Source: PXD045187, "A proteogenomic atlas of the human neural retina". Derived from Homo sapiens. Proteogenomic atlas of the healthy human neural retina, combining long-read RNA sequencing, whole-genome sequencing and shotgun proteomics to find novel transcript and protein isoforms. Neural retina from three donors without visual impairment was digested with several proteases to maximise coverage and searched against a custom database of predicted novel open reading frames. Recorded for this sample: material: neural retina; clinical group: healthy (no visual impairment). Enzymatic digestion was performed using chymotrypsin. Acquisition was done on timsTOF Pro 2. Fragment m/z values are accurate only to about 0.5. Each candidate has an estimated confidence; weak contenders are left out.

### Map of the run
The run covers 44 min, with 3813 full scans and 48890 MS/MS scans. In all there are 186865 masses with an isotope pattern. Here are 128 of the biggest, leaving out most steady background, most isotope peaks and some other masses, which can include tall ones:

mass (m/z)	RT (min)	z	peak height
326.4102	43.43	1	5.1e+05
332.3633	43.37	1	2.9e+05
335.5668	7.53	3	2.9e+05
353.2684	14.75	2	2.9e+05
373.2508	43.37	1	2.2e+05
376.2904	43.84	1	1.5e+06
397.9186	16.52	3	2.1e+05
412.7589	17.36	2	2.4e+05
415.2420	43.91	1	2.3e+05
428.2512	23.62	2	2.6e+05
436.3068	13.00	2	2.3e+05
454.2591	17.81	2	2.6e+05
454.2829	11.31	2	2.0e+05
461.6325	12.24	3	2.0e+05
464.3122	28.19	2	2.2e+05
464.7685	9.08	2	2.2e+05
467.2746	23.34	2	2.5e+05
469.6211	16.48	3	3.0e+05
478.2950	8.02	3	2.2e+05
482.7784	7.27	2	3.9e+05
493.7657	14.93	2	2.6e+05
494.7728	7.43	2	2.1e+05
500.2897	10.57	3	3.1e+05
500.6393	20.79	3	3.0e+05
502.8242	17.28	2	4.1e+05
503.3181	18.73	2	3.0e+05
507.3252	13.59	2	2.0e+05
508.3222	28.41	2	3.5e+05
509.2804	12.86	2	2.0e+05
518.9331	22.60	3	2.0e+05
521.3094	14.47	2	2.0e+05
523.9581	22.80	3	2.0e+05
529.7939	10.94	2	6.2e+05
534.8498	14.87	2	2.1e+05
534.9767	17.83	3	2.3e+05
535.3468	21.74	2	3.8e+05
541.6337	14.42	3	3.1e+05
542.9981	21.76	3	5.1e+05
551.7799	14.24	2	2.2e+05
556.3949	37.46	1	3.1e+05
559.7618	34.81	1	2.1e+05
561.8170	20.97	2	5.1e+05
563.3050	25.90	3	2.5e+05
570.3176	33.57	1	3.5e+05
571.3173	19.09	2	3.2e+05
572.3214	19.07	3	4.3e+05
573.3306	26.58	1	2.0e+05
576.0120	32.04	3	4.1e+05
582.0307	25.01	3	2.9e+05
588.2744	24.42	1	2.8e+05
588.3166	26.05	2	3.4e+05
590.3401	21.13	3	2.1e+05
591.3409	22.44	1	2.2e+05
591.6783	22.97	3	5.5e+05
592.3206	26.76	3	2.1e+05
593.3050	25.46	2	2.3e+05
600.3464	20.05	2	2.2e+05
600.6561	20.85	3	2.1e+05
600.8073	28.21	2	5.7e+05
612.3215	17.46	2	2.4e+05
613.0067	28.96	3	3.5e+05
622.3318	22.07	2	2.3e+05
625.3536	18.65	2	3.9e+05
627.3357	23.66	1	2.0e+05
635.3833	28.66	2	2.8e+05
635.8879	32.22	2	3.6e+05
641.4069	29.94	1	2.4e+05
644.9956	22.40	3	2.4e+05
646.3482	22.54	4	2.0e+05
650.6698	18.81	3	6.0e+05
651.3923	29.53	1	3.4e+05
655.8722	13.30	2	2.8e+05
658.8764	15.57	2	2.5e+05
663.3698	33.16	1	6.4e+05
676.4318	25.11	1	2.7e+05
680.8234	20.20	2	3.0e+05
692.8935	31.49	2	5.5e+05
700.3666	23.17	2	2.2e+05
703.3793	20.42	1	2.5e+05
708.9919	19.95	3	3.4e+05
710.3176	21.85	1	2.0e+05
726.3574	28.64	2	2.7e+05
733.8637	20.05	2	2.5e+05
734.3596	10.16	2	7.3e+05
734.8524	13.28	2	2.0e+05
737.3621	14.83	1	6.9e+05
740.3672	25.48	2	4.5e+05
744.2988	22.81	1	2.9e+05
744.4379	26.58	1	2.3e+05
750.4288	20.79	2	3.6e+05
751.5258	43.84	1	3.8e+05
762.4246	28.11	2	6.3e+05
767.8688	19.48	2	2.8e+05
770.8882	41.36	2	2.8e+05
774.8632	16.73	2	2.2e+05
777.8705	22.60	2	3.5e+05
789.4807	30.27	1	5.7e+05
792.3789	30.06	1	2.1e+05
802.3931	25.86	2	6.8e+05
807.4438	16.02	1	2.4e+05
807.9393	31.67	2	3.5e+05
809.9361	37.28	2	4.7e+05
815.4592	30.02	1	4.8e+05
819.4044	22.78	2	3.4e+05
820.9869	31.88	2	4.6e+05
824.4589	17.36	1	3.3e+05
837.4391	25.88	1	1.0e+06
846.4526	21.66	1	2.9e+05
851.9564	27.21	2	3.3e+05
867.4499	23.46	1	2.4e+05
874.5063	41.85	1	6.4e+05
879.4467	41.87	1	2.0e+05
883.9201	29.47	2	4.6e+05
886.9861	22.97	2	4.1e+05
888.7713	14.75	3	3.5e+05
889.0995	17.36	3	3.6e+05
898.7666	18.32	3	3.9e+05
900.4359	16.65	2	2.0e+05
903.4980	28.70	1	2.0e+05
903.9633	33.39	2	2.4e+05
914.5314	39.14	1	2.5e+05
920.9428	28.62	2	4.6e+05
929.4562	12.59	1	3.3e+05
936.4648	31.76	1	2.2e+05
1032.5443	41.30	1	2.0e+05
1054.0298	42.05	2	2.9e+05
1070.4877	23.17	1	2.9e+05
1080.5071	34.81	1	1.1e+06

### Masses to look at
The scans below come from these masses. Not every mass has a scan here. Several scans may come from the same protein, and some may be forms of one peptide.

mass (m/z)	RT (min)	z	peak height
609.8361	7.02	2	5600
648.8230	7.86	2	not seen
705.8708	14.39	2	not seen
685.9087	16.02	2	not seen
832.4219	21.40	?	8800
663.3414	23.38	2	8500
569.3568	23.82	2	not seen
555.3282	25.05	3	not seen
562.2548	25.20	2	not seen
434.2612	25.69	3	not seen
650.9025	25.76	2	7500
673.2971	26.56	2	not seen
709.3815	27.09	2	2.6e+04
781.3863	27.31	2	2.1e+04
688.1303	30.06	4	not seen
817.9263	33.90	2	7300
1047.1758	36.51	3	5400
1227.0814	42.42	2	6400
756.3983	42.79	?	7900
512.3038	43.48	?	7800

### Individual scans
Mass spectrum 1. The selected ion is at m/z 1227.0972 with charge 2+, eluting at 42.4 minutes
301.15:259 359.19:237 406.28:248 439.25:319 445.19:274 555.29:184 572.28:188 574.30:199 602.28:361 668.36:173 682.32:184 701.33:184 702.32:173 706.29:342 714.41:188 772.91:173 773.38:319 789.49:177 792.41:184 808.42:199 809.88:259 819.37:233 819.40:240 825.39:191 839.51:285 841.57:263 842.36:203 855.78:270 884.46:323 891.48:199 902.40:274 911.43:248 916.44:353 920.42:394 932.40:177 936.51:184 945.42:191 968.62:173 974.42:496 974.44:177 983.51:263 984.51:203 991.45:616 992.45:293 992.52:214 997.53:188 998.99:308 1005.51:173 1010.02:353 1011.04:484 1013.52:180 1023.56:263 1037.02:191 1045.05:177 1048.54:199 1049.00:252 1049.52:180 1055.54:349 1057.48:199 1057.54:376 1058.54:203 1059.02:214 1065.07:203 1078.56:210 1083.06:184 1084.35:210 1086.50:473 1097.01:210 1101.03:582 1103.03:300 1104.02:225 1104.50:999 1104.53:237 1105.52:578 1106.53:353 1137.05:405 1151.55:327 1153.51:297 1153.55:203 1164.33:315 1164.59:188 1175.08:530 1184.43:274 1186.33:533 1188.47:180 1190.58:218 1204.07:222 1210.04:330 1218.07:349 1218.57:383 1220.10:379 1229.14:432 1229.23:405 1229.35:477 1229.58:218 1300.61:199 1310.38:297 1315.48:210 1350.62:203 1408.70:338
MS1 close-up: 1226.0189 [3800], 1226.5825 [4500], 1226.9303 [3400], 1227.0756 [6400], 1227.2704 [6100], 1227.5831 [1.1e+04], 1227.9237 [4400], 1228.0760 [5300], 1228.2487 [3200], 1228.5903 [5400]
Hits:
1) NDAFGGGSLTALPVIETQAGDVSAY [very likely, 90%]
Fragment ions: 301.15 (b3), 439.25 (y4), 602.28 (b7-NH3), 682.32 (y7), 706.29 (b8), 792.41 (y8-H2O), 819.40 (b9), 902.40 (b10-H2O), 911.43 (y9), 920.42 (b10), 974.42 (b11-NH3), 991.45 (b11), 992.45 (b11 iso1), 1086.50 (b12-H2O), 1104.50 (b12), 1153.51 (y11), 1218.07 (p-H2O^2+), 1300.61 (b14)

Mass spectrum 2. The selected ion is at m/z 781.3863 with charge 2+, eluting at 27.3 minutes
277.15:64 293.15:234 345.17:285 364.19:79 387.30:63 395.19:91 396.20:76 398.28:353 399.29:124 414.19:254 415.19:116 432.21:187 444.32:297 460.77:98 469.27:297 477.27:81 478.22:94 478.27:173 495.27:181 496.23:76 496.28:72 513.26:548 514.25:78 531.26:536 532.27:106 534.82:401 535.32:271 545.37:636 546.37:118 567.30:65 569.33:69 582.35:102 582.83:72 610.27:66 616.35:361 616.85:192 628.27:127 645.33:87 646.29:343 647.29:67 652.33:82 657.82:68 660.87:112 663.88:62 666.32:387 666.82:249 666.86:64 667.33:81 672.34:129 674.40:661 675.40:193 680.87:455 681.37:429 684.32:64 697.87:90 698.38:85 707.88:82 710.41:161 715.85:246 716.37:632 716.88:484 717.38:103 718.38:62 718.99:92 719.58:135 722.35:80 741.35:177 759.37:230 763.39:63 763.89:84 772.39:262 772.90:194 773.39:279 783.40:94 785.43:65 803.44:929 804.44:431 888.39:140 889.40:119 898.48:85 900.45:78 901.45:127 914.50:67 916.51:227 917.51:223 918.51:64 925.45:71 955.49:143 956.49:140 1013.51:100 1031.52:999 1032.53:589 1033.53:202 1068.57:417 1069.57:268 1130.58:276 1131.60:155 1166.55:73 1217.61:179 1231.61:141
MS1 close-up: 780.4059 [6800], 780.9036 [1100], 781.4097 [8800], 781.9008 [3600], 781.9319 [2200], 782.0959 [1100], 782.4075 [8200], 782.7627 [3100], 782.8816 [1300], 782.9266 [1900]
Hits:
1) GADTSVDLEETGRVL [near certain, 99%]
Fragment ions: 345.17 (b4), 387.30 (y3), 414.19 (b5-H2O), 432.21 (b5), 444.32 (y4), 513.26 (b6-H2O), 531.26 (b6), 532.27 (b6 iso1), 545.37 (y5), 546.37 (y5 iso1), 628.27 (b7-H2O), 646.29 (b7), 647.29 (b7 iso1), 666.32 (b13^2+), 674.40 (y6), 675.40 (y6 iso1), 741.35 (b8-H2O), 759.37 (b8), 772.39 (p-H2O^2+), 785.43 (y7-H2O), 803.44 (y7), 804.44 (y7 iso1), 888.39 (b9), 898.48 (y8-H2O), 916.51 (y8), 1013.51 (y9-H2O), 1031.52 (y9), 1032.53 (y9 iso1), 1130.58 (y10), 1131.60 (y10 iso1), 1217.61 (y11)

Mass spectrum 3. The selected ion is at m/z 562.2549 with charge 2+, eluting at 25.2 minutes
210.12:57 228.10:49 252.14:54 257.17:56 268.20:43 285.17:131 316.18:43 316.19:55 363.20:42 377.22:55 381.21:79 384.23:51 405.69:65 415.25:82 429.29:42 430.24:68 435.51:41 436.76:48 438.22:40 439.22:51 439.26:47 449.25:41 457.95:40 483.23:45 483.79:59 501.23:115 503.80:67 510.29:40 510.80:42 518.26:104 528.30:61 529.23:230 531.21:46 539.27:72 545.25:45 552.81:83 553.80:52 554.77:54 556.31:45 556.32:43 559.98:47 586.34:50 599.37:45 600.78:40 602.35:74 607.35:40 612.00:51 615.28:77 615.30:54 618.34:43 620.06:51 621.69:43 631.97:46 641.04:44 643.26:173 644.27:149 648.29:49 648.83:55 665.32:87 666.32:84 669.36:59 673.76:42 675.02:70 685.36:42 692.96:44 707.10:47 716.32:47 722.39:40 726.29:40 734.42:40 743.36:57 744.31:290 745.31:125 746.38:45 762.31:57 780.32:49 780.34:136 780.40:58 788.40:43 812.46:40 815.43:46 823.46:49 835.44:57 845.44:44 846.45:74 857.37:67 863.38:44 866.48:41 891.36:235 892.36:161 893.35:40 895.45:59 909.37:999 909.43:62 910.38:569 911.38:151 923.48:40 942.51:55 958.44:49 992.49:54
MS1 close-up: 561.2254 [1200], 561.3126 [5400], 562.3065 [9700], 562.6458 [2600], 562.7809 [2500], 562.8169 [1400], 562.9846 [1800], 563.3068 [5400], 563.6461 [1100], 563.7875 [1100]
Hits:
1) TIEDFHNTF [near certain, 99%]
Fragment ions: 316.19 (a3), 381.21 (y3), 501.23 (y4-NH3), 518.26 (y4), 648.29 (y5-NH3), 665.32 (y5), 743.36 (b6), 762.31 (y6-H2O), 780.34 (y6), 857.37 (b7), 891.36 (y7-H2O), 909.37 (y7), 958.44 (b8)

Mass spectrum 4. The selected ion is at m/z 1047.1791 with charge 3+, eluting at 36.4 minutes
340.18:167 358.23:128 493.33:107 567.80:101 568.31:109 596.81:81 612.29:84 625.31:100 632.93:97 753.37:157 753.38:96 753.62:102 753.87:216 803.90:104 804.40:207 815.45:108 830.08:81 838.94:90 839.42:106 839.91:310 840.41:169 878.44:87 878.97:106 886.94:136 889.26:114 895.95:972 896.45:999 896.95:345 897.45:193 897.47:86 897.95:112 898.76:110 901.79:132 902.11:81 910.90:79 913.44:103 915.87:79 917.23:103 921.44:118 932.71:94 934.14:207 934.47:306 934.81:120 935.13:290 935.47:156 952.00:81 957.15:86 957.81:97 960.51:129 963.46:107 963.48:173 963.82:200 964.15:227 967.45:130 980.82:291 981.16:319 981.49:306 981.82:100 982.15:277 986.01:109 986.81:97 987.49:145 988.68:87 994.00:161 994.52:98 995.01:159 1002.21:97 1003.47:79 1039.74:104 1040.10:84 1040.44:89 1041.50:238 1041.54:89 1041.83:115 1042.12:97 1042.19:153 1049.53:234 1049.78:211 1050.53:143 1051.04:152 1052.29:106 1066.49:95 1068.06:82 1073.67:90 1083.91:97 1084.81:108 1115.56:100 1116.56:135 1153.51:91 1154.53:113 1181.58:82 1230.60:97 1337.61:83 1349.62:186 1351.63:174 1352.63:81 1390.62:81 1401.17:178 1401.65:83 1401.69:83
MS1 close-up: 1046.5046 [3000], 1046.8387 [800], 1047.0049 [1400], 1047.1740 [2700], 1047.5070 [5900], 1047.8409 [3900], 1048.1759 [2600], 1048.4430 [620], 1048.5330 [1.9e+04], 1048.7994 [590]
Hits:
1) ERAAKMNDAFGGGSLTALPVIETQAGDVSAY [very likely, 90%]
Fragment ions: 340.18 (y3), 567.80 (b10^2+), 753.37 (b15^2+), 803.90 (b16^2+), 839.42 (b17^2+), 895.95 (b18^2+), 934.47 (b28^3+), 987.49 (b9), 988.68 (b9 iso1), 994.00 (b20^2+), 1040.44 (y10), 1116.56 (b10-H2O), 1153.51 (y11), 1230.60 (b12-H2O), 1349.62 (y13)

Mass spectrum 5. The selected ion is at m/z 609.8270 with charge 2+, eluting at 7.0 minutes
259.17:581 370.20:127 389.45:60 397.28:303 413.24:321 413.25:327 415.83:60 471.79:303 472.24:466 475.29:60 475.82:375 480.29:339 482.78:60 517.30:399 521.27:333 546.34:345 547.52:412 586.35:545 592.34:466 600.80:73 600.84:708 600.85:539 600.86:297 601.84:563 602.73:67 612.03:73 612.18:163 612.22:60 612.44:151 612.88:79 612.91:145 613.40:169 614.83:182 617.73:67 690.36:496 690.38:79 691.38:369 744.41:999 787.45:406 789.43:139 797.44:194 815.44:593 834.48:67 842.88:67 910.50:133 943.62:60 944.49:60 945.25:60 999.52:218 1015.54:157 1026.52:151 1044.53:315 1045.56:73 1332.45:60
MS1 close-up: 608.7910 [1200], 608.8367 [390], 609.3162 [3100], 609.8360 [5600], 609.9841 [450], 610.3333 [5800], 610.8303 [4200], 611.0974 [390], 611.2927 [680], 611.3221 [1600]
Hits:
1) SVSRVGSAAQTR [near certain, 99%]
Fragment ions: 259.17 (y2-NH3), 413.25 (b4-NH3), 472.24 (b10^2+), 475.29 (y4), 546.34 (y5), 586.35 (b6), 600.84 (p-H2O^2+), 690.36 (y7), 744.41 (b8), 789.43 (y8), 797.44 (b9-H2O), 815.44 (b9), 943.62 (b10), 1015.54 (y10-NH3), 1026.52 (b11-H2O), 1044.53 (b11), 1045.56 (b11 iso1)

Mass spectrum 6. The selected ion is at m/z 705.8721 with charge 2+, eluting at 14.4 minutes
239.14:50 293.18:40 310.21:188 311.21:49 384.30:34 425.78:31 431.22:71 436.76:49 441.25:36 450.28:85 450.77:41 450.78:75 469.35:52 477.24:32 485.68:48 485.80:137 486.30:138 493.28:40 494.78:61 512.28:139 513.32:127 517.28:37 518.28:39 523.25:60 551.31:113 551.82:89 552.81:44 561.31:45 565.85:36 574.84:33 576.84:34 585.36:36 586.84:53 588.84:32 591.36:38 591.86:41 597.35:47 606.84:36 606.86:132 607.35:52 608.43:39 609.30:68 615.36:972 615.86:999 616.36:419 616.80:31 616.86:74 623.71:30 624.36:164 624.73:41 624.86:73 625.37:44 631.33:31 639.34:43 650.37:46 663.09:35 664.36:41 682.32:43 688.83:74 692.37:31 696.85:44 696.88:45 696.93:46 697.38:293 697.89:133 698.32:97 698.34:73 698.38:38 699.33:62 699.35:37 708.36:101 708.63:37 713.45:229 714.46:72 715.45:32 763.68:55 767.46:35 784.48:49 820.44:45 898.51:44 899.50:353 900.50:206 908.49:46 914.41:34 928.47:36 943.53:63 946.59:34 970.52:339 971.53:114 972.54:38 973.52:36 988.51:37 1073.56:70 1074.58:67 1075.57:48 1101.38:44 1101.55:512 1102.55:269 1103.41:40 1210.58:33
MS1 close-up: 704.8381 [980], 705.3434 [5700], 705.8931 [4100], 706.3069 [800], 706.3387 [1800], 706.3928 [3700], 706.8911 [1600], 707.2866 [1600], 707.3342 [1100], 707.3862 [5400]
Hits:
1) VKRLTDADAMKY [near certain, 99%]
Fragment ions: 293.18 (y2-NH3), 310.21 (y2), 384.30 (b3), 441.25 (y3), 450.28 (b8^2+), 469.35 (a4), 485.80 (b9^2+), 512.28 (y4), 551.31 (b10^2+), 609.30 (y5-H2O), 615.36 (b11^2+), 698.32 (y6), 713.45 (b6), 714.46 (b6 iso1), 767.46 (b7-NH3), 784.48 (b7), 899.50 (b8), 900.50 (b8 iso1), 914.41 (y8), 970.52 (b9), 971.53 (b9 iso1), 1101.55 (b10), 1102.55 (b10 iso1)

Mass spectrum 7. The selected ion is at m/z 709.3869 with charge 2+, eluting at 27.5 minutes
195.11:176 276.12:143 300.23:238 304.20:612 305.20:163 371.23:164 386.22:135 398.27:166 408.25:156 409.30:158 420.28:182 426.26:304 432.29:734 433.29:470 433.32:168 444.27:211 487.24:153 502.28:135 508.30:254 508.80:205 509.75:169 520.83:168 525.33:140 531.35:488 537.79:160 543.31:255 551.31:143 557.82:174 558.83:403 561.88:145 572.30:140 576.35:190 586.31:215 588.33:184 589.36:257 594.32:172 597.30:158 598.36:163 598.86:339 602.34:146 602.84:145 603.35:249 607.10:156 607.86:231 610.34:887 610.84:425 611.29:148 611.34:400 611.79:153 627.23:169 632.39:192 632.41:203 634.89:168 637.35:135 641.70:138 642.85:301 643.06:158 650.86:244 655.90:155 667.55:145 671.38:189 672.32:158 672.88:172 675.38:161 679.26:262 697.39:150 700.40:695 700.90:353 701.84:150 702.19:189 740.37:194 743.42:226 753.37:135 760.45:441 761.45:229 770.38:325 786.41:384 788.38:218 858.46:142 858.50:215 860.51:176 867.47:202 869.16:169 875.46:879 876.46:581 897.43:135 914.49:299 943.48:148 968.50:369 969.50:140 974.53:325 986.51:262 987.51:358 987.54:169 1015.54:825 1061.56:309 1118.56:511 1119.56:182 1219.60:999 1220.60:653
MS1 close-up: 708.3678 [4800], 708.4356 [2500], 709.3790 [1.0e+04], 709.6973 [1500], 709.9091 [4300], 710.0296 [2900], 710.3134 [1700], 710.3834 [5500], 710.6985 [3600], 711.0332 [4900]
Hits:
1) VVTGSVDQTVKVW [near certain, 99%]
Fragment ions: 300.23 (b3), 304.20 (y2), 426.26 (b5-H2O), 432.29 (y3), 444.27 (b5), 525.33 (b6-H2O), 531.35 (y4), 543.31 (b6), 610.34 (y11^2+), 632.41 (y5), 700.40 (p-H2O^2+), 743.42 (y6-NH3), 760.45 (y6), 761.45 (y6 iso1), 786.41 (b8), 858.46 (y7-NH3), 875.46 (y7), 876.46 (y7 iso1), 968.50 (b10-H2O), 974.53 (y8), 986.51 (b10), 1061.56 (y9), 1118.56 (y10), 1119.56 (y10 iso1), 1219.60 (y11), 1220.60 (y11 iso1)

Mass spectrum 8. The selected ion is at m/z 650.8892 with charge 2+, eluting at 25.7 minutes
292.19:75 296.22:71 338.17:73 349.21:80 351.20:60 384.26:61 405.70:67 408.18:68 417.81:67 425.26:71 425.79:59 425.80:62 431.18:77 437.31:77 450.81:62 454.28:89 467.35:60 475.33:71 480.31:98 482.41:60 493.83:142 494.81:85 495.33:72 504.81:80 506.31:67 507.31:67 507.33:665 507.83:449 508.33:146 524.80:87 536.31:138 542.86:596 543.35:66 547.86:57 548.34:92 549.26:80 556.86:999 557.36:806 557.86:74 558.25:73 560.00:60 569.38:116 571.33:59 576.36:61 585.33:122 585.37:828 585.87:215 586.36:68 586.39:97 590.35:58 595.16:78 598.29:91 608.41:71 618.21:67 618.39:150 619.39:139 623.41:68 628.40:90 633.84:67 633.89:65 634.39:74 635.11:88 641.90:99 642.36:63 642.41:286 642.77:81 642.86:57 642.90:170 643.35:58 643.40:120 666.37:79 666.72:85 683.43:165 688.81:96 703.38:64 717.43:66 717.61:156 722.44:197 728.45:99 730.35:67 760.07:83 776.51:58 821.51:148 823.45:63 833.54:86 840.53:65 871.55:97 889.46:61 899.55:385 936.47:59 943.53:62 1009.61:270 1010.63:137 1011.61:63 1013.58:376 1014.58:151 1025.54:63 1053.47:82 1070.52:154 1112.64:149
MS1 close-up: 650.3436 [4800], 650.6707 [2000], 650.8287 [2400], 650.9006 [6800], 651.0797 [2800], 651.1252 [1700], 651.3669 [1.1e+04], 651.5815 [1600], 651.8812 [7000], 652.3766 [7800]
Hits:
1) YKGIRPAINVGL [near certain, 99%]
Fragment ions: 292.19 (b2), 349.21 (b3), 384.26 (y4-H2O), 507.33 (b9^2+), 556.86 (b10^2+), 569.38 (y11^2+ or y6-NH3), 585.37 (b11^2+), 586.39 (y6), 590.35 (a5), 618.39 (b5), 641.90 (p-H2O^2+), 666.37 (y7-NH3), 683.43 (y7), 871.55 (a8), 899.55 (b8), 1009.61 (y10), 1010.63 (y10 iso1), 1013.58 (b9), 1014.58 (b9 iso1), 1112.64 (b10)

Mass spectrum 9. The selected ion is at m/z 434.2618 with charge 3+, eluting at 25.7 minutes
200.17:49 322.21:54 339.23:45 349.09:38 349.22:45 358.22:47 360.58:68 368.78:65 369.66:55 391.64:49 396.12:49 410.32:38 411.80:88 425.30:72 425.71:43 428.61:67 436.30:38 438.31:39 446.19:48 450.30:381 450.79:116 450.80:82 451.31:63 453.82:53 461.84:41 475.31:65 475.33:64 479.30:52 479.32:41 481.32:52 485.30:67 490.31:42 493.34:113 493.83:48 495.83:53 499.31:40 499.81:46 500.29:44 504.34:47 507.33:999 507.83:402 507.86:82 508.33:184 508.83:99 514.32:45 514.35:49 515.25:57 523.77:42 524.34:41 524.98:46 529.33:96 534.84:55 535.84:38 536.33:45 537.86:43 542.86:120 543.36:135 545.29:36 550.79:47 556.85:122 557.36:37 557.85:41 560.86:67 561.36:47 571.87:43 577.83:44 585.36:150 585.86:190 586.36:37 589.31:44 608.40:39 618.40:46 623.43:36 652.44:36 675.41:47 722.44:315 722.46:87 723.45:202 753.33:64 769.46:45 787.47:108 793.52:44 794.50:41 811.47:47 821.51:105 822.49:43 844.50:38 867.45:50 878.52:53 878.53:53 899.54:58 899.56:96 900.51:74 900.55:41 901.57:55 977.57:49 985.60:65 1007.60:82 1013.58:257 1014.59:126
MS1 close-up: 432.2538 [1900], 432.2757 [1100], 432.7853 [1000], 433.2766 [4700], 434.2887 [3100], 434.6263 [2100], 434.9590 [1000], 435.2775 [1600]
The same neutral mass as scan 8, in a different charge state and at about the same time. Recurring here: scan 8's b5, b8, b9, b9^2+, b10^2+ and b11^2+.
Hits:
1) YKGIRPAINVGL [near certain, 99%]
Fragment ions: 450.30 (b8^2+), 507.33 (b9^2+), 515.25 (y5), 556.85 (b10^2+), 585.36 (b11^2+), 618.40 (b5), 899.56 (b8), 1013.58 (b9), 1014.59 (b9 iso1)

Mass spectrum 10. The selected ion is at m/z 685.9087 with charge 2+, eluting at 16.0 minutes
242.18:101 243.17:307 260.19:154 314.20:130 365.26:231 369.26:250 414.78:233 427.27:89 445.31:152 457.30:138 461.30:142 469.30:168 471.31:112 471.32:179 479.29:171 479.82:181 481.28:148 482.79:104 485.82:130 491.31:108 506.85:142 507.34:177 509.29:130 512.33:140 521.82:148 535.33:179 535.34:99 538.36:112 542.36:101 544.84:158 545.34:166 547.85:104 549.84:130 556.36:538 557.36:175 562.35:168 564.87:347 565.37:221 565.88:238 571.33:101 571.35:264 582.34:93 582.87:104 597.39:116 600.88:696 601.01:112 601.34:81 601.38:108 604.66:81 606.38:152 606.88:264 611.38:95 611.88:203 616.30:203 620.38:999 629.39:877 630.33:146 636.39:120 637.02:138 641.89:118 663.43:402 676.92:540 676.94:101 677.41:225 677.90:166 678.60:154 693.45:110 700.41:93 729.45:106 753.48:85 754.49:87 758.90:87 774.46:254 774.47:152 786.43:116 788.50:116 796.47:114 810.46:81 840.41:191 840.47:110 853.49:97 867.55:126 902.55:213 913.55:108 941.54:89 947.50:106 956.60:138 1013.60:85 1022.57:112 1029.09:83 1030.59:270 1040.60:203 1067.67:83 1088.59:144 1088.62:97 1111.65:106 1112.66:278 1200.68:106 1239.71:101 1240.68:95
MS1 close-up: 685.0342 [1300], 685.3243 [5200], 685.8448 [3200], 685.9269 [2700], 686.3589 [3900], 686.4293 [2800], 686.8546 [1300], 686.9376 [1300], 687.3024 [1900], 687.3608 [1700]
Hits:
1) VAIGQKRSTVAQL [near certain, 99%]
Fragment ions: 242.18 (y2-H2O), 243.17 (y2-NH3), 260.19 (y2), 314.20 (y3-NH3), 469.30 (b5), 556.36 (b11^2+), 597.39 (b6), 600.88 (y11^2+), 620.38 (b12^2+), 636.39 (y12^2+), 676.92 (p-H2O^2+), 753.48 (b7), 774.46 (y7), 840.41 (b8), 902.55 (y8), 941.54 (b9), 1013.60 (y9-NH3), 1022.57 (b10-H2O), 1030.59 (y9), 1040.60 (b10), 1111.65 (b11), 1200.68 (y11), 1239.71 (b12), 1240.68 (b12 iso1)

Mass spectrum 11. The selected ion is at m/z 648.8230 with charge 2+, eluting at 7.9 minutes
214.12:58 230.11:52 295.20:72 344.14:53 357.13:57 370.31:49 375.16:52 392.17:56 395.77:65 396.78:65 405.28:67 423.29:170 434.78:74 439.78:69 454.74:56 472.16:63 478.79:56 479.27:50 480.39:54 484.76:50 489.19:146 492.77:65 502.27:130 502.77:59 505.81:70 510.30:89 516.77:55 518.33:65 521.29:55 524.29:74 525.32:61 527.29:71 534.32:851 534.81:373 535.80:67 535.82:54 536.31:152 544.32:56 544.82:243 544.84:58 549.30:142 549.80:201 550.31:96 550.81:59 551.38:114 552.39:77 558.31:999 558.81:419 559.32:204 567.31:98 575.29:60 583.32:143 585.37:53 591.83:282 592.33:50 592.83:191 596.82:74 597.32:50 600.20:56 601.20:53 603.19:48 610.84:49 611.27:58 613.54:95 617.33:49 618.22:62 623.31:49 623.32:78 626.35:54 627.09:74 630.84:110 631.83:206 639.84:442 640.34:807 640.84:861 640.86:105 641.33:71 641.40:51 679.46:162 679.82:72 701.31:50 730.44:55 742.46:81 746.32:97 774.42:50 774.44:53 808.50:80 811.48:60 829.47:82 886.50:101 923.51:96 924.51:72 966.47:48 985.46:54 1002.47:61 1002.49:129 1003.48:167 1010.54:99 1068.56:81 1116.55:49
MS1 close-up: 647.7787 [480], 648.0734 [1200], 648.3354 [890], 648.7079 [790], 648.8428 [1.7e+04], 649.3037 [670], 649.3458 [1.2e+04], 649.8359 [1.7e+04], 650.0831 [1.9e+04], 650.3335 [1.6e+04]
Hits:
1) NDGSDEKKKLY [near certain, 99%]
Fragment ions: 230.11 (b2), 295.20 (y2), 357.13 (b4-NH3), 423.29 (y3), 472.16 (b5-NH3), 489.19 (b5), 534.32 (y9^2+ or y4-NH3), 551.38 (y4), 558.31 (b10^2+), 591.83 (y10^2+), 600.20 (b6-H2O), 618.22 (b6), 639.84 (p-H2O^2+), 679.46 (y5), 746.32 (b7), 808.50 (y6), 923.51 (y7), 924.51 (y7 iso1), 985.46 (b9-NH3), 1002.49 (b9), 1010.54 (y8)

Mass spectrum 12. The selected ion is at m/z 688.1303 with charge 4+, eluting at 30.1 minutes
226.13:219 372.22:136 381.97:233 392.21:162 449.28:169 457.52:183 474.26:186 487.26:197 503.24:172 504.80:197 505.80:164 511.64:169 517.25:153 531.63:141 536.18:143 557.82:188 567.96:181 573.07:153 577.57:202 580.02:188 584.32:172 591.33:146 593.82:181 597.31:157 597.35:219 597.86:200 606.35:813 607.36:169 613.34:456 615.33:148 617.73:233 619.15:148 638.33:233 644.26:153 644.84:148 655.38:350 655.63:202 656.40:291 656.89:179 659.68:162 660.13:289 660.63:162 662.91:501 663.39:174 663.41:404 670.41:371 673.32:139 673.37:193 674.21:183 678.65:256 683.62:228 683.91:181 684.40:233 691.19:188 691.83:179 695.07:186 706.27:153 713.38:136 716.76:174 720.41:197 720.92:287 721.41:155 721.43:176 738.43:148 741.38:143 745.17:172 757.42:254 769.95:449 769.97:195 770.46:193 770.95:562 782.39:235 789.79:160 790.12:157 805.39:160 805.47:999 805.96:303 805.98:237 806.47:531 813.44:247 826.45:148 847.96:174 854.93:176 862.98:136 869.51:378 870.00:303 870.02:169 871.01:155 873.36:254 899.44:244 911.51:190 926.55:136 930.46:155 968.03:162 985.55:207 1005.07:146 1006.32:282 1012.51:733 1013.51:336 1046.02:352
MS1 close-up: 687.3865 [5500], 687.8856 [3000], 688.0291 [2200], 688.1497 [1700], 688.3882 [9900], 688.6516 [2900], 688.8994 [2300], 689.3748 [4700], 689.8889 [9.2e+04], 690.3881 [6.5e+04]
Hits:
1) VREPMQTGIKAVDSLVPIGRGQREL [near certain, 99%]
Fragment ions: 606.35 (b11^2+), 613.34 (b5), 662.91 (y12^2+), 670.41 (y19^3+), 720.41 (y13^2+), 741.38 (b6), 769.95 (y14^2+), 805.47 (y15^2+), 813.44 (b15^2+), 862.98 (b16^2+), 869.51 (y16^2+), 899.44 (b8), 911.51 (b17^2+ or y8-NH3), 968.03 (b18^2+), 1005.07 (y19^2+), 1012.51 (b9), 1013.51 (b9 iso1)

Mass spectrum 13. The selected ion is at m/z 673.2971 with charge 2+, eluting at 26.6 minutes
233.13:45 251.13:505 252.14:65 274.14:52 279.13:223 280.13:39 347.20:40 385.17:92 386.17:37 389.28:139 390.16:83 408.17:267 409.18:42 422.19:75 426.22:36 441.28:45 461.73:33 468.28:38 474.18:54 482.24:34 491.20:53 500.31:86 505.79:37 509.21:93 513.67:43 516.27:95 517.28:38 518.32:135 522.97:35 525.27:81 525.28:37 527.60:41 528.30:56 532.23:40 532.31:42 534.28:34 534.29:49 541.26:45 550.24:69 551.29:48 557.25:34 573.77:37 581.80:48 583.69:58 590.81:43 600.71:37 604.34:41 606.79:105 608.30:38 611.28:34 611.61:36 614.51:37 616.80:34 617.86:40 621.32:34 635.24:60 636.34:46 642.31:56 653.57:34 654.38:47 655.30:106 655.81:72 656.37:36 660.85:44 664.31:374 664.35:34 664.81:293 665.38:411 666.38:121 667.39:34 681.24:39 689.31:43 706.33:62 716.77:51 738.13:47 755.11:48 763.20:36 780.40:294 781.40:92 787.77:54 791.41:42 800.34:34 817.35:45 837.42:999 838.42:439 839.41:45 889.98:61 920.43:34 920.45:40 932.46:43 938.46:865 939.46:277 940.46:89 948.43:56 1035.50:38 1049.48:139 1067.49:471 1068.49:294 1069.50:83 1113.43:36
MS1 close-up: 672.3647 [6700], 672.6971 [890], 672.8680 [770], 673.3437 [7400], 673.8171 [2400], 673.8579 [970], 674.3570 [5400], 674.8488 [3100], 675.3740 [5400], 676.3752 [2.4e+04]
Hits:
1) DYETGDFERTL [near certain, 99%]
Fragment ions: 233.13 (y2), 251.13 (a2), 279.13 (b2), 389.28 (y3), 408.17 (b3), 409.18 (b3 iso1), 491.20 (b4-H2O), 500.31 (y4-H2O), 509.21 (b4), 518.32 (y4), 525.27 (y9-H2O^2+), 606.79 (y10-H2O^2+), 664.31 (p-H2O^2+), 665.38 (y5), 666.38 (y5 iso1), 681.24 (b6), 780.40 (y6), 781.40 (y6 iso1), 837.42 (y7), 838.42 (y7 iso1), 920.45 (y8-H2O), 938.46 (y8), 939.46 (y8 iso1), 1049.48 (y9-H2O), 1067.49 (y9), 1068.49 (y9 iso1), 1113.43 (b9)

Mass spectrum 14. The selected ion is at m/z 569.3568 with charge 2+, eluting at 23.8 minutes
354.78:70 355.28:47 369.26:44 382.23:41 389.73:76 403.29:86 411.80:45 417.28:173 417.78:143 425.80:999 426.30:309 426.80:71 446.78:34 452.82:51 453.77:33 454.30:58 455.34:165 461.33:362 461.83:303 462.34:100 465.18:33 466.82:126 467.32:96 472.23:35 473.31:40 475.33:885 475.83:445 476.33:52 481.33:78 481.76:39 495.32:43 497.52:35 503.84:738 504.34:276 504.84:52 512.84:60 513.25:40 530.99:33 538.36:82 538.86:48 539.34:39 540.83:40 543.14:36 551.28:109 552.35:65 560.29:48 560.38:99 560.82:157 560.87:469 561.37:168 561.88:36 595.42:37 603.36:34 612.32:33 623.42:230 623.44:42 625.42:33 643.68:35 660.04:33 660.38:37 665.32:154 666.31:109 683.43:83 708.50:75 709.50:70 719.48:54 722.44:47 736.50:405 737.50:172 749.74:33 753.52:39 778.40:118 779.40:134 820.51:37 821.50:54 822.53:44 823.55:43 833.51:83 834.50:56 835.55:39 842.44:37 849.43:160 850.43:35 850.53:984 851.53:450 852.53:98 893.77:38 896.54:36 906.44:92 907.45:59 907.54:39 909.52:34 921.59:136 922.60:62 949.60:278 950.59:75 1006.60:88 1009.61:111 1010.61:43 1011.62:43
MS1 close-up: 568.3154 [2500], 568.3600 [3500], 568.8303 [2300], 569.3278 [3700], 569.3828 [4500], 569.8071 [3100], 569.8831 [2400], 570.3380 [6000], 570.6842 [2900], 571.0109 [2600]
Relative to scan 9, the neutral mass is about 163.06 Da lighter. Moved by the same mass, divided by the ion's charge: scan 9's b5 to 455.34 (b4 here), b8 to 736.50 (b7 here), b9 to 850.53 (b8 here), b9^2+ to 425.80 (b8^2+ here), b10^2+ to 475.33 (b9^2+ here).
Hits:
1) KGIRPAINVGL [near certain, 99%]
Fragment ions: 425.80 (b8^2+), 455.34 (b4), 475.33 (b9^2+), 503.84 (b10^2+), 560.38 (p-H2O^2+), 623.42 (b6), 683.43 (y7), 719.48 (b7-NH3), 736.50 (b7), 737.50 (b7 iso1), 833.51 (b8-NH3), 834.50 (b8-NH3 iso1), 850.53 (b8), 851.53 (b8 iso1), 921.59 (a9), 949.60 (b9), 950.59 (b9 iso1), 1006.60 (b10), 1009.61 (y10), 1010.61 (y10 iso1)

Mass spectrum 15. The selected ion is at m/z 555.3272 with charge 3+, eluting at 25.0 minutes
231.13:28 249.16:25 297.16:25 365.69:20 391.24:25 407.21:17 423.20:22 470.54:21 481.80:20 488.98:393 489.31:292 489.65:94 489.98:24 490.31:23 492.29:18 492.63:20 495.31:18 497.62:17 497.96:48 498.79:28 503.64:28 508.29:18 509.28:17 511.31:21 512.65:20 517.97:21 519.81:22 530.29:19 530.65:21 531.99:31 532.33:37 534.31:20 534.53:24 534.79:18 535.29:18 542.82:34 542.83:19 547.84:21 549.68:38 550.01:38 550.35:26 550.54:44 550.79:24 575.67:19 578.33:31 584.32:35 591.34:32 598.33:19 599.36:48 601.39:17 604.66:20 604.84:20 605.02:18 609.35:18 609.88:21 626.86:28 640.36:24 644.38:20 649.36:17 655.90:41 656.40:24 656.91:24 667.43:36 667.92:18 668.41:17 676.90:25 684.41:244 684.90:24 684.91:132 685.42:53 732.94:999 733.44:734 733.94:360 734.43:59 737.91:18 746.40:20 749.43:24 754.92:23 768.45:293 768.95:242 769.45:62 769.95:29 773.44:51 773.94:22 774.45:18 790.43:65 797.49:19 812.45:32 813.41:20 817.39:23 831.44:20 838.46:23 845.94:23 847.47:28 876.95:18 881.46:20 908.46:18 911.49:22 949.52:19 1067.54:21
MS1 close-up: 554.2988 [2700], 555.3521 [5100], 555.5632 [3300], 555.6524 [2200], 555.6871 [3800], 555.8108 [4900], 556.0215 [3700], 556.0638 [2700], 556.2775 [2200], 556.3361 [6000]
Hits:
1) KAPGIIPRISVREPM [near certain, 99%]
Fragment ions: 297.16 (b3), 488.98 (y13^3+), 532.33 (y4), 542.82 (y9^2+), 599.36 (y10^2+), 655.90 (y11^2+), 684.41 (y12^2+), 732.94 (y13^2+), 768.45 (y14^2+), 831.44 (y7)

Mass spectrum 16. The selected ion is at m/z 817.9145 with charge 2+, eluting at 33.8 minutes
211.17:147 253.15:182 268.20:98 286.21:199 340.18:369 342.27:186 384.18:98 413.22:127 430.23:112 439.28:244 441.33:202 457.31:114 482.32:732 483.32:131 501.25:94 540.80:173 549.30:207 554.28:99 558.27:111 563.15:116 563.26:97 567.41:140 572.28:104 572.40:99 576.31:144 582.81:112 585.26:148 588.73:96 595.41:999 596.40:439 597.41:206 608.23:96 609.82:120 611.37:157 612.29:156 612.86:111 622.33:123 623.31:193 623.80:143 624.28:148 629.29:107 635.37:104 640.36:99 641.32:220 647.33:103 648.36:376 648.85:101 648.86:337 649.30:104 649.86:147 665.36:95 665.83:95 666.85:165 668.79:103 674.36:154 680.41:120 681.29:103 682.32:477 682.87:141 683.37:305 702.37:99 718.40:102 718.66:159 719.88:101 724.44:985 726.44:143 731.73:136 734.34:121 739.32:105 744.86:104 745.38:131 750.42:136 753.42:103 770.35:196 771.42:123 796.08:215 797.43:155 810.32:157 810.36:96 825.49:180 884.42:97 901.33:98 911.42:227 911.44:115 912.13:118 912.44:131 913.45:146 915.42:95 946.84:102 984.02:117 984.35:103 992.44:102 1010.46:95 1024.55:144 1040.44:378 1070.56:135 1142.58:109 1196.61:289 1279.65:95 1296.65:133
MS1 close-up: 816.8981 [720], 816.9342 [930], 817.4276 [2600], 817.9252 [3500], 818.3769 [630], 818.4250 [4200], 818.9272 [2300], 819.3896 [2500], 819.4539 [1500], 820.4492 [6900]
Relative to scan 1, this peptide measures about 818.37 Da lighter. The peaks in common include scan 1's y4, y7 and y9. Shifted by that mass: scan 1's b12 to 286.21 (b3 here), b14 to 482.32 (b5 here).
Hits:
1) TALPVIETQAGDVSAY [near certain, 99%]
Fragment ions: 253.15 (y2), 268.20 (b3-H2O), 286.21 (b3), 340.18 (y3), 439.28 (y4), 482.32 (b5), 483.32 (b5 iso1), 554.28 (y5), 567.41 (a6), 595.41 (b6), 596.40 (b6 iso1), 611.37 (y6), 682.32 (y7), 724.44 (b7), 810.32 (y8), 825.49 (b8), 911.42 (y9), 1024.55 (b10), 1040.44 (y10), 1196.61 (b12)

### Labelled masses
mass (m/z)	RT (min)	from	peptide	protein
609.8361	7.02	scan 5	SVSRVGSAAQTR	ATP5F1A
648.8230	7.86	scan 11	NDGSDEKKKLY	ATP5F1A
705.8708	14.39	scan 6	VKRLTDADAMKY	ATP5F1A
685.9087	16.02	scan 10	VAIGQKRSTVAQL	ATP5F1A
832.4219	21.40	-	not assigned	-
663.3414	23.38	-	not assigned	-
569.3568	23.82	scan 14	KGIRPAINVGL	ATP5F1A
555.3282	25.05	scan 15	KAPGIIPRISVREPM	ATP5F1A
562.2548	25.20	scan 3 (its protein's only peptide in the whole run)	TIEDFHNTF	OTUB1 (rests on one peptide)
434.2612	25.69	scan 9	YKGIRPAINVGL	ATP5F1A
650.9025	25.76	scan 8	YKGIRPAINVGL	ATP5F1A
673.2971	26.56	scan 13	DYETGDFERTL	PAFAH1B1
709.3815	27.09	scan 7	VVTGSVDQTVKVW	PAFAH1B1
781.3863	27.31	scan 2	GADTSVDLEETGRVL	ATP5F1A
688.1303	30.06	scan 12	VREPMQTGIKAVDSLVPIGRGQREL	ATP5F1A
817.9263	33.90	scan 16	TALPVIETQAGDVSAY	ATP5F1A
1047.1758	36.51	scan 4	ERAAKMNDAFGGGSLTALPVIETQAGDVSAY	ATP5F1A
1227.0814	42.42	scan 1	NDAFGGGSLTALPVIETQAGDVSAY	ATP5F1A
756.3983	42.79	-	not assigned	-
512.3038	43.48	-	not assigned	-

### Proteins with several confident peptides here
- Scans 1, 2, 4, 5, 6, 8, 9, 10, 11, 12, 14, 15 and 16: 12 peptides of ATP synthase F(1) complex subunit alpha, mitochondrial (ATP5F1A, P25705). These scans cover residues 61-75, 175-209, 233-243, 247-271, 350-380 and 401-424 of its 553 residues.
- Scans 7 and 13: 2 peptides of Platelet-activating factor acetylhydrolase IB subunit beta (PAFAH1B1, P43034). These scans cover residues 136-146 and 395-407 of its 410 residues.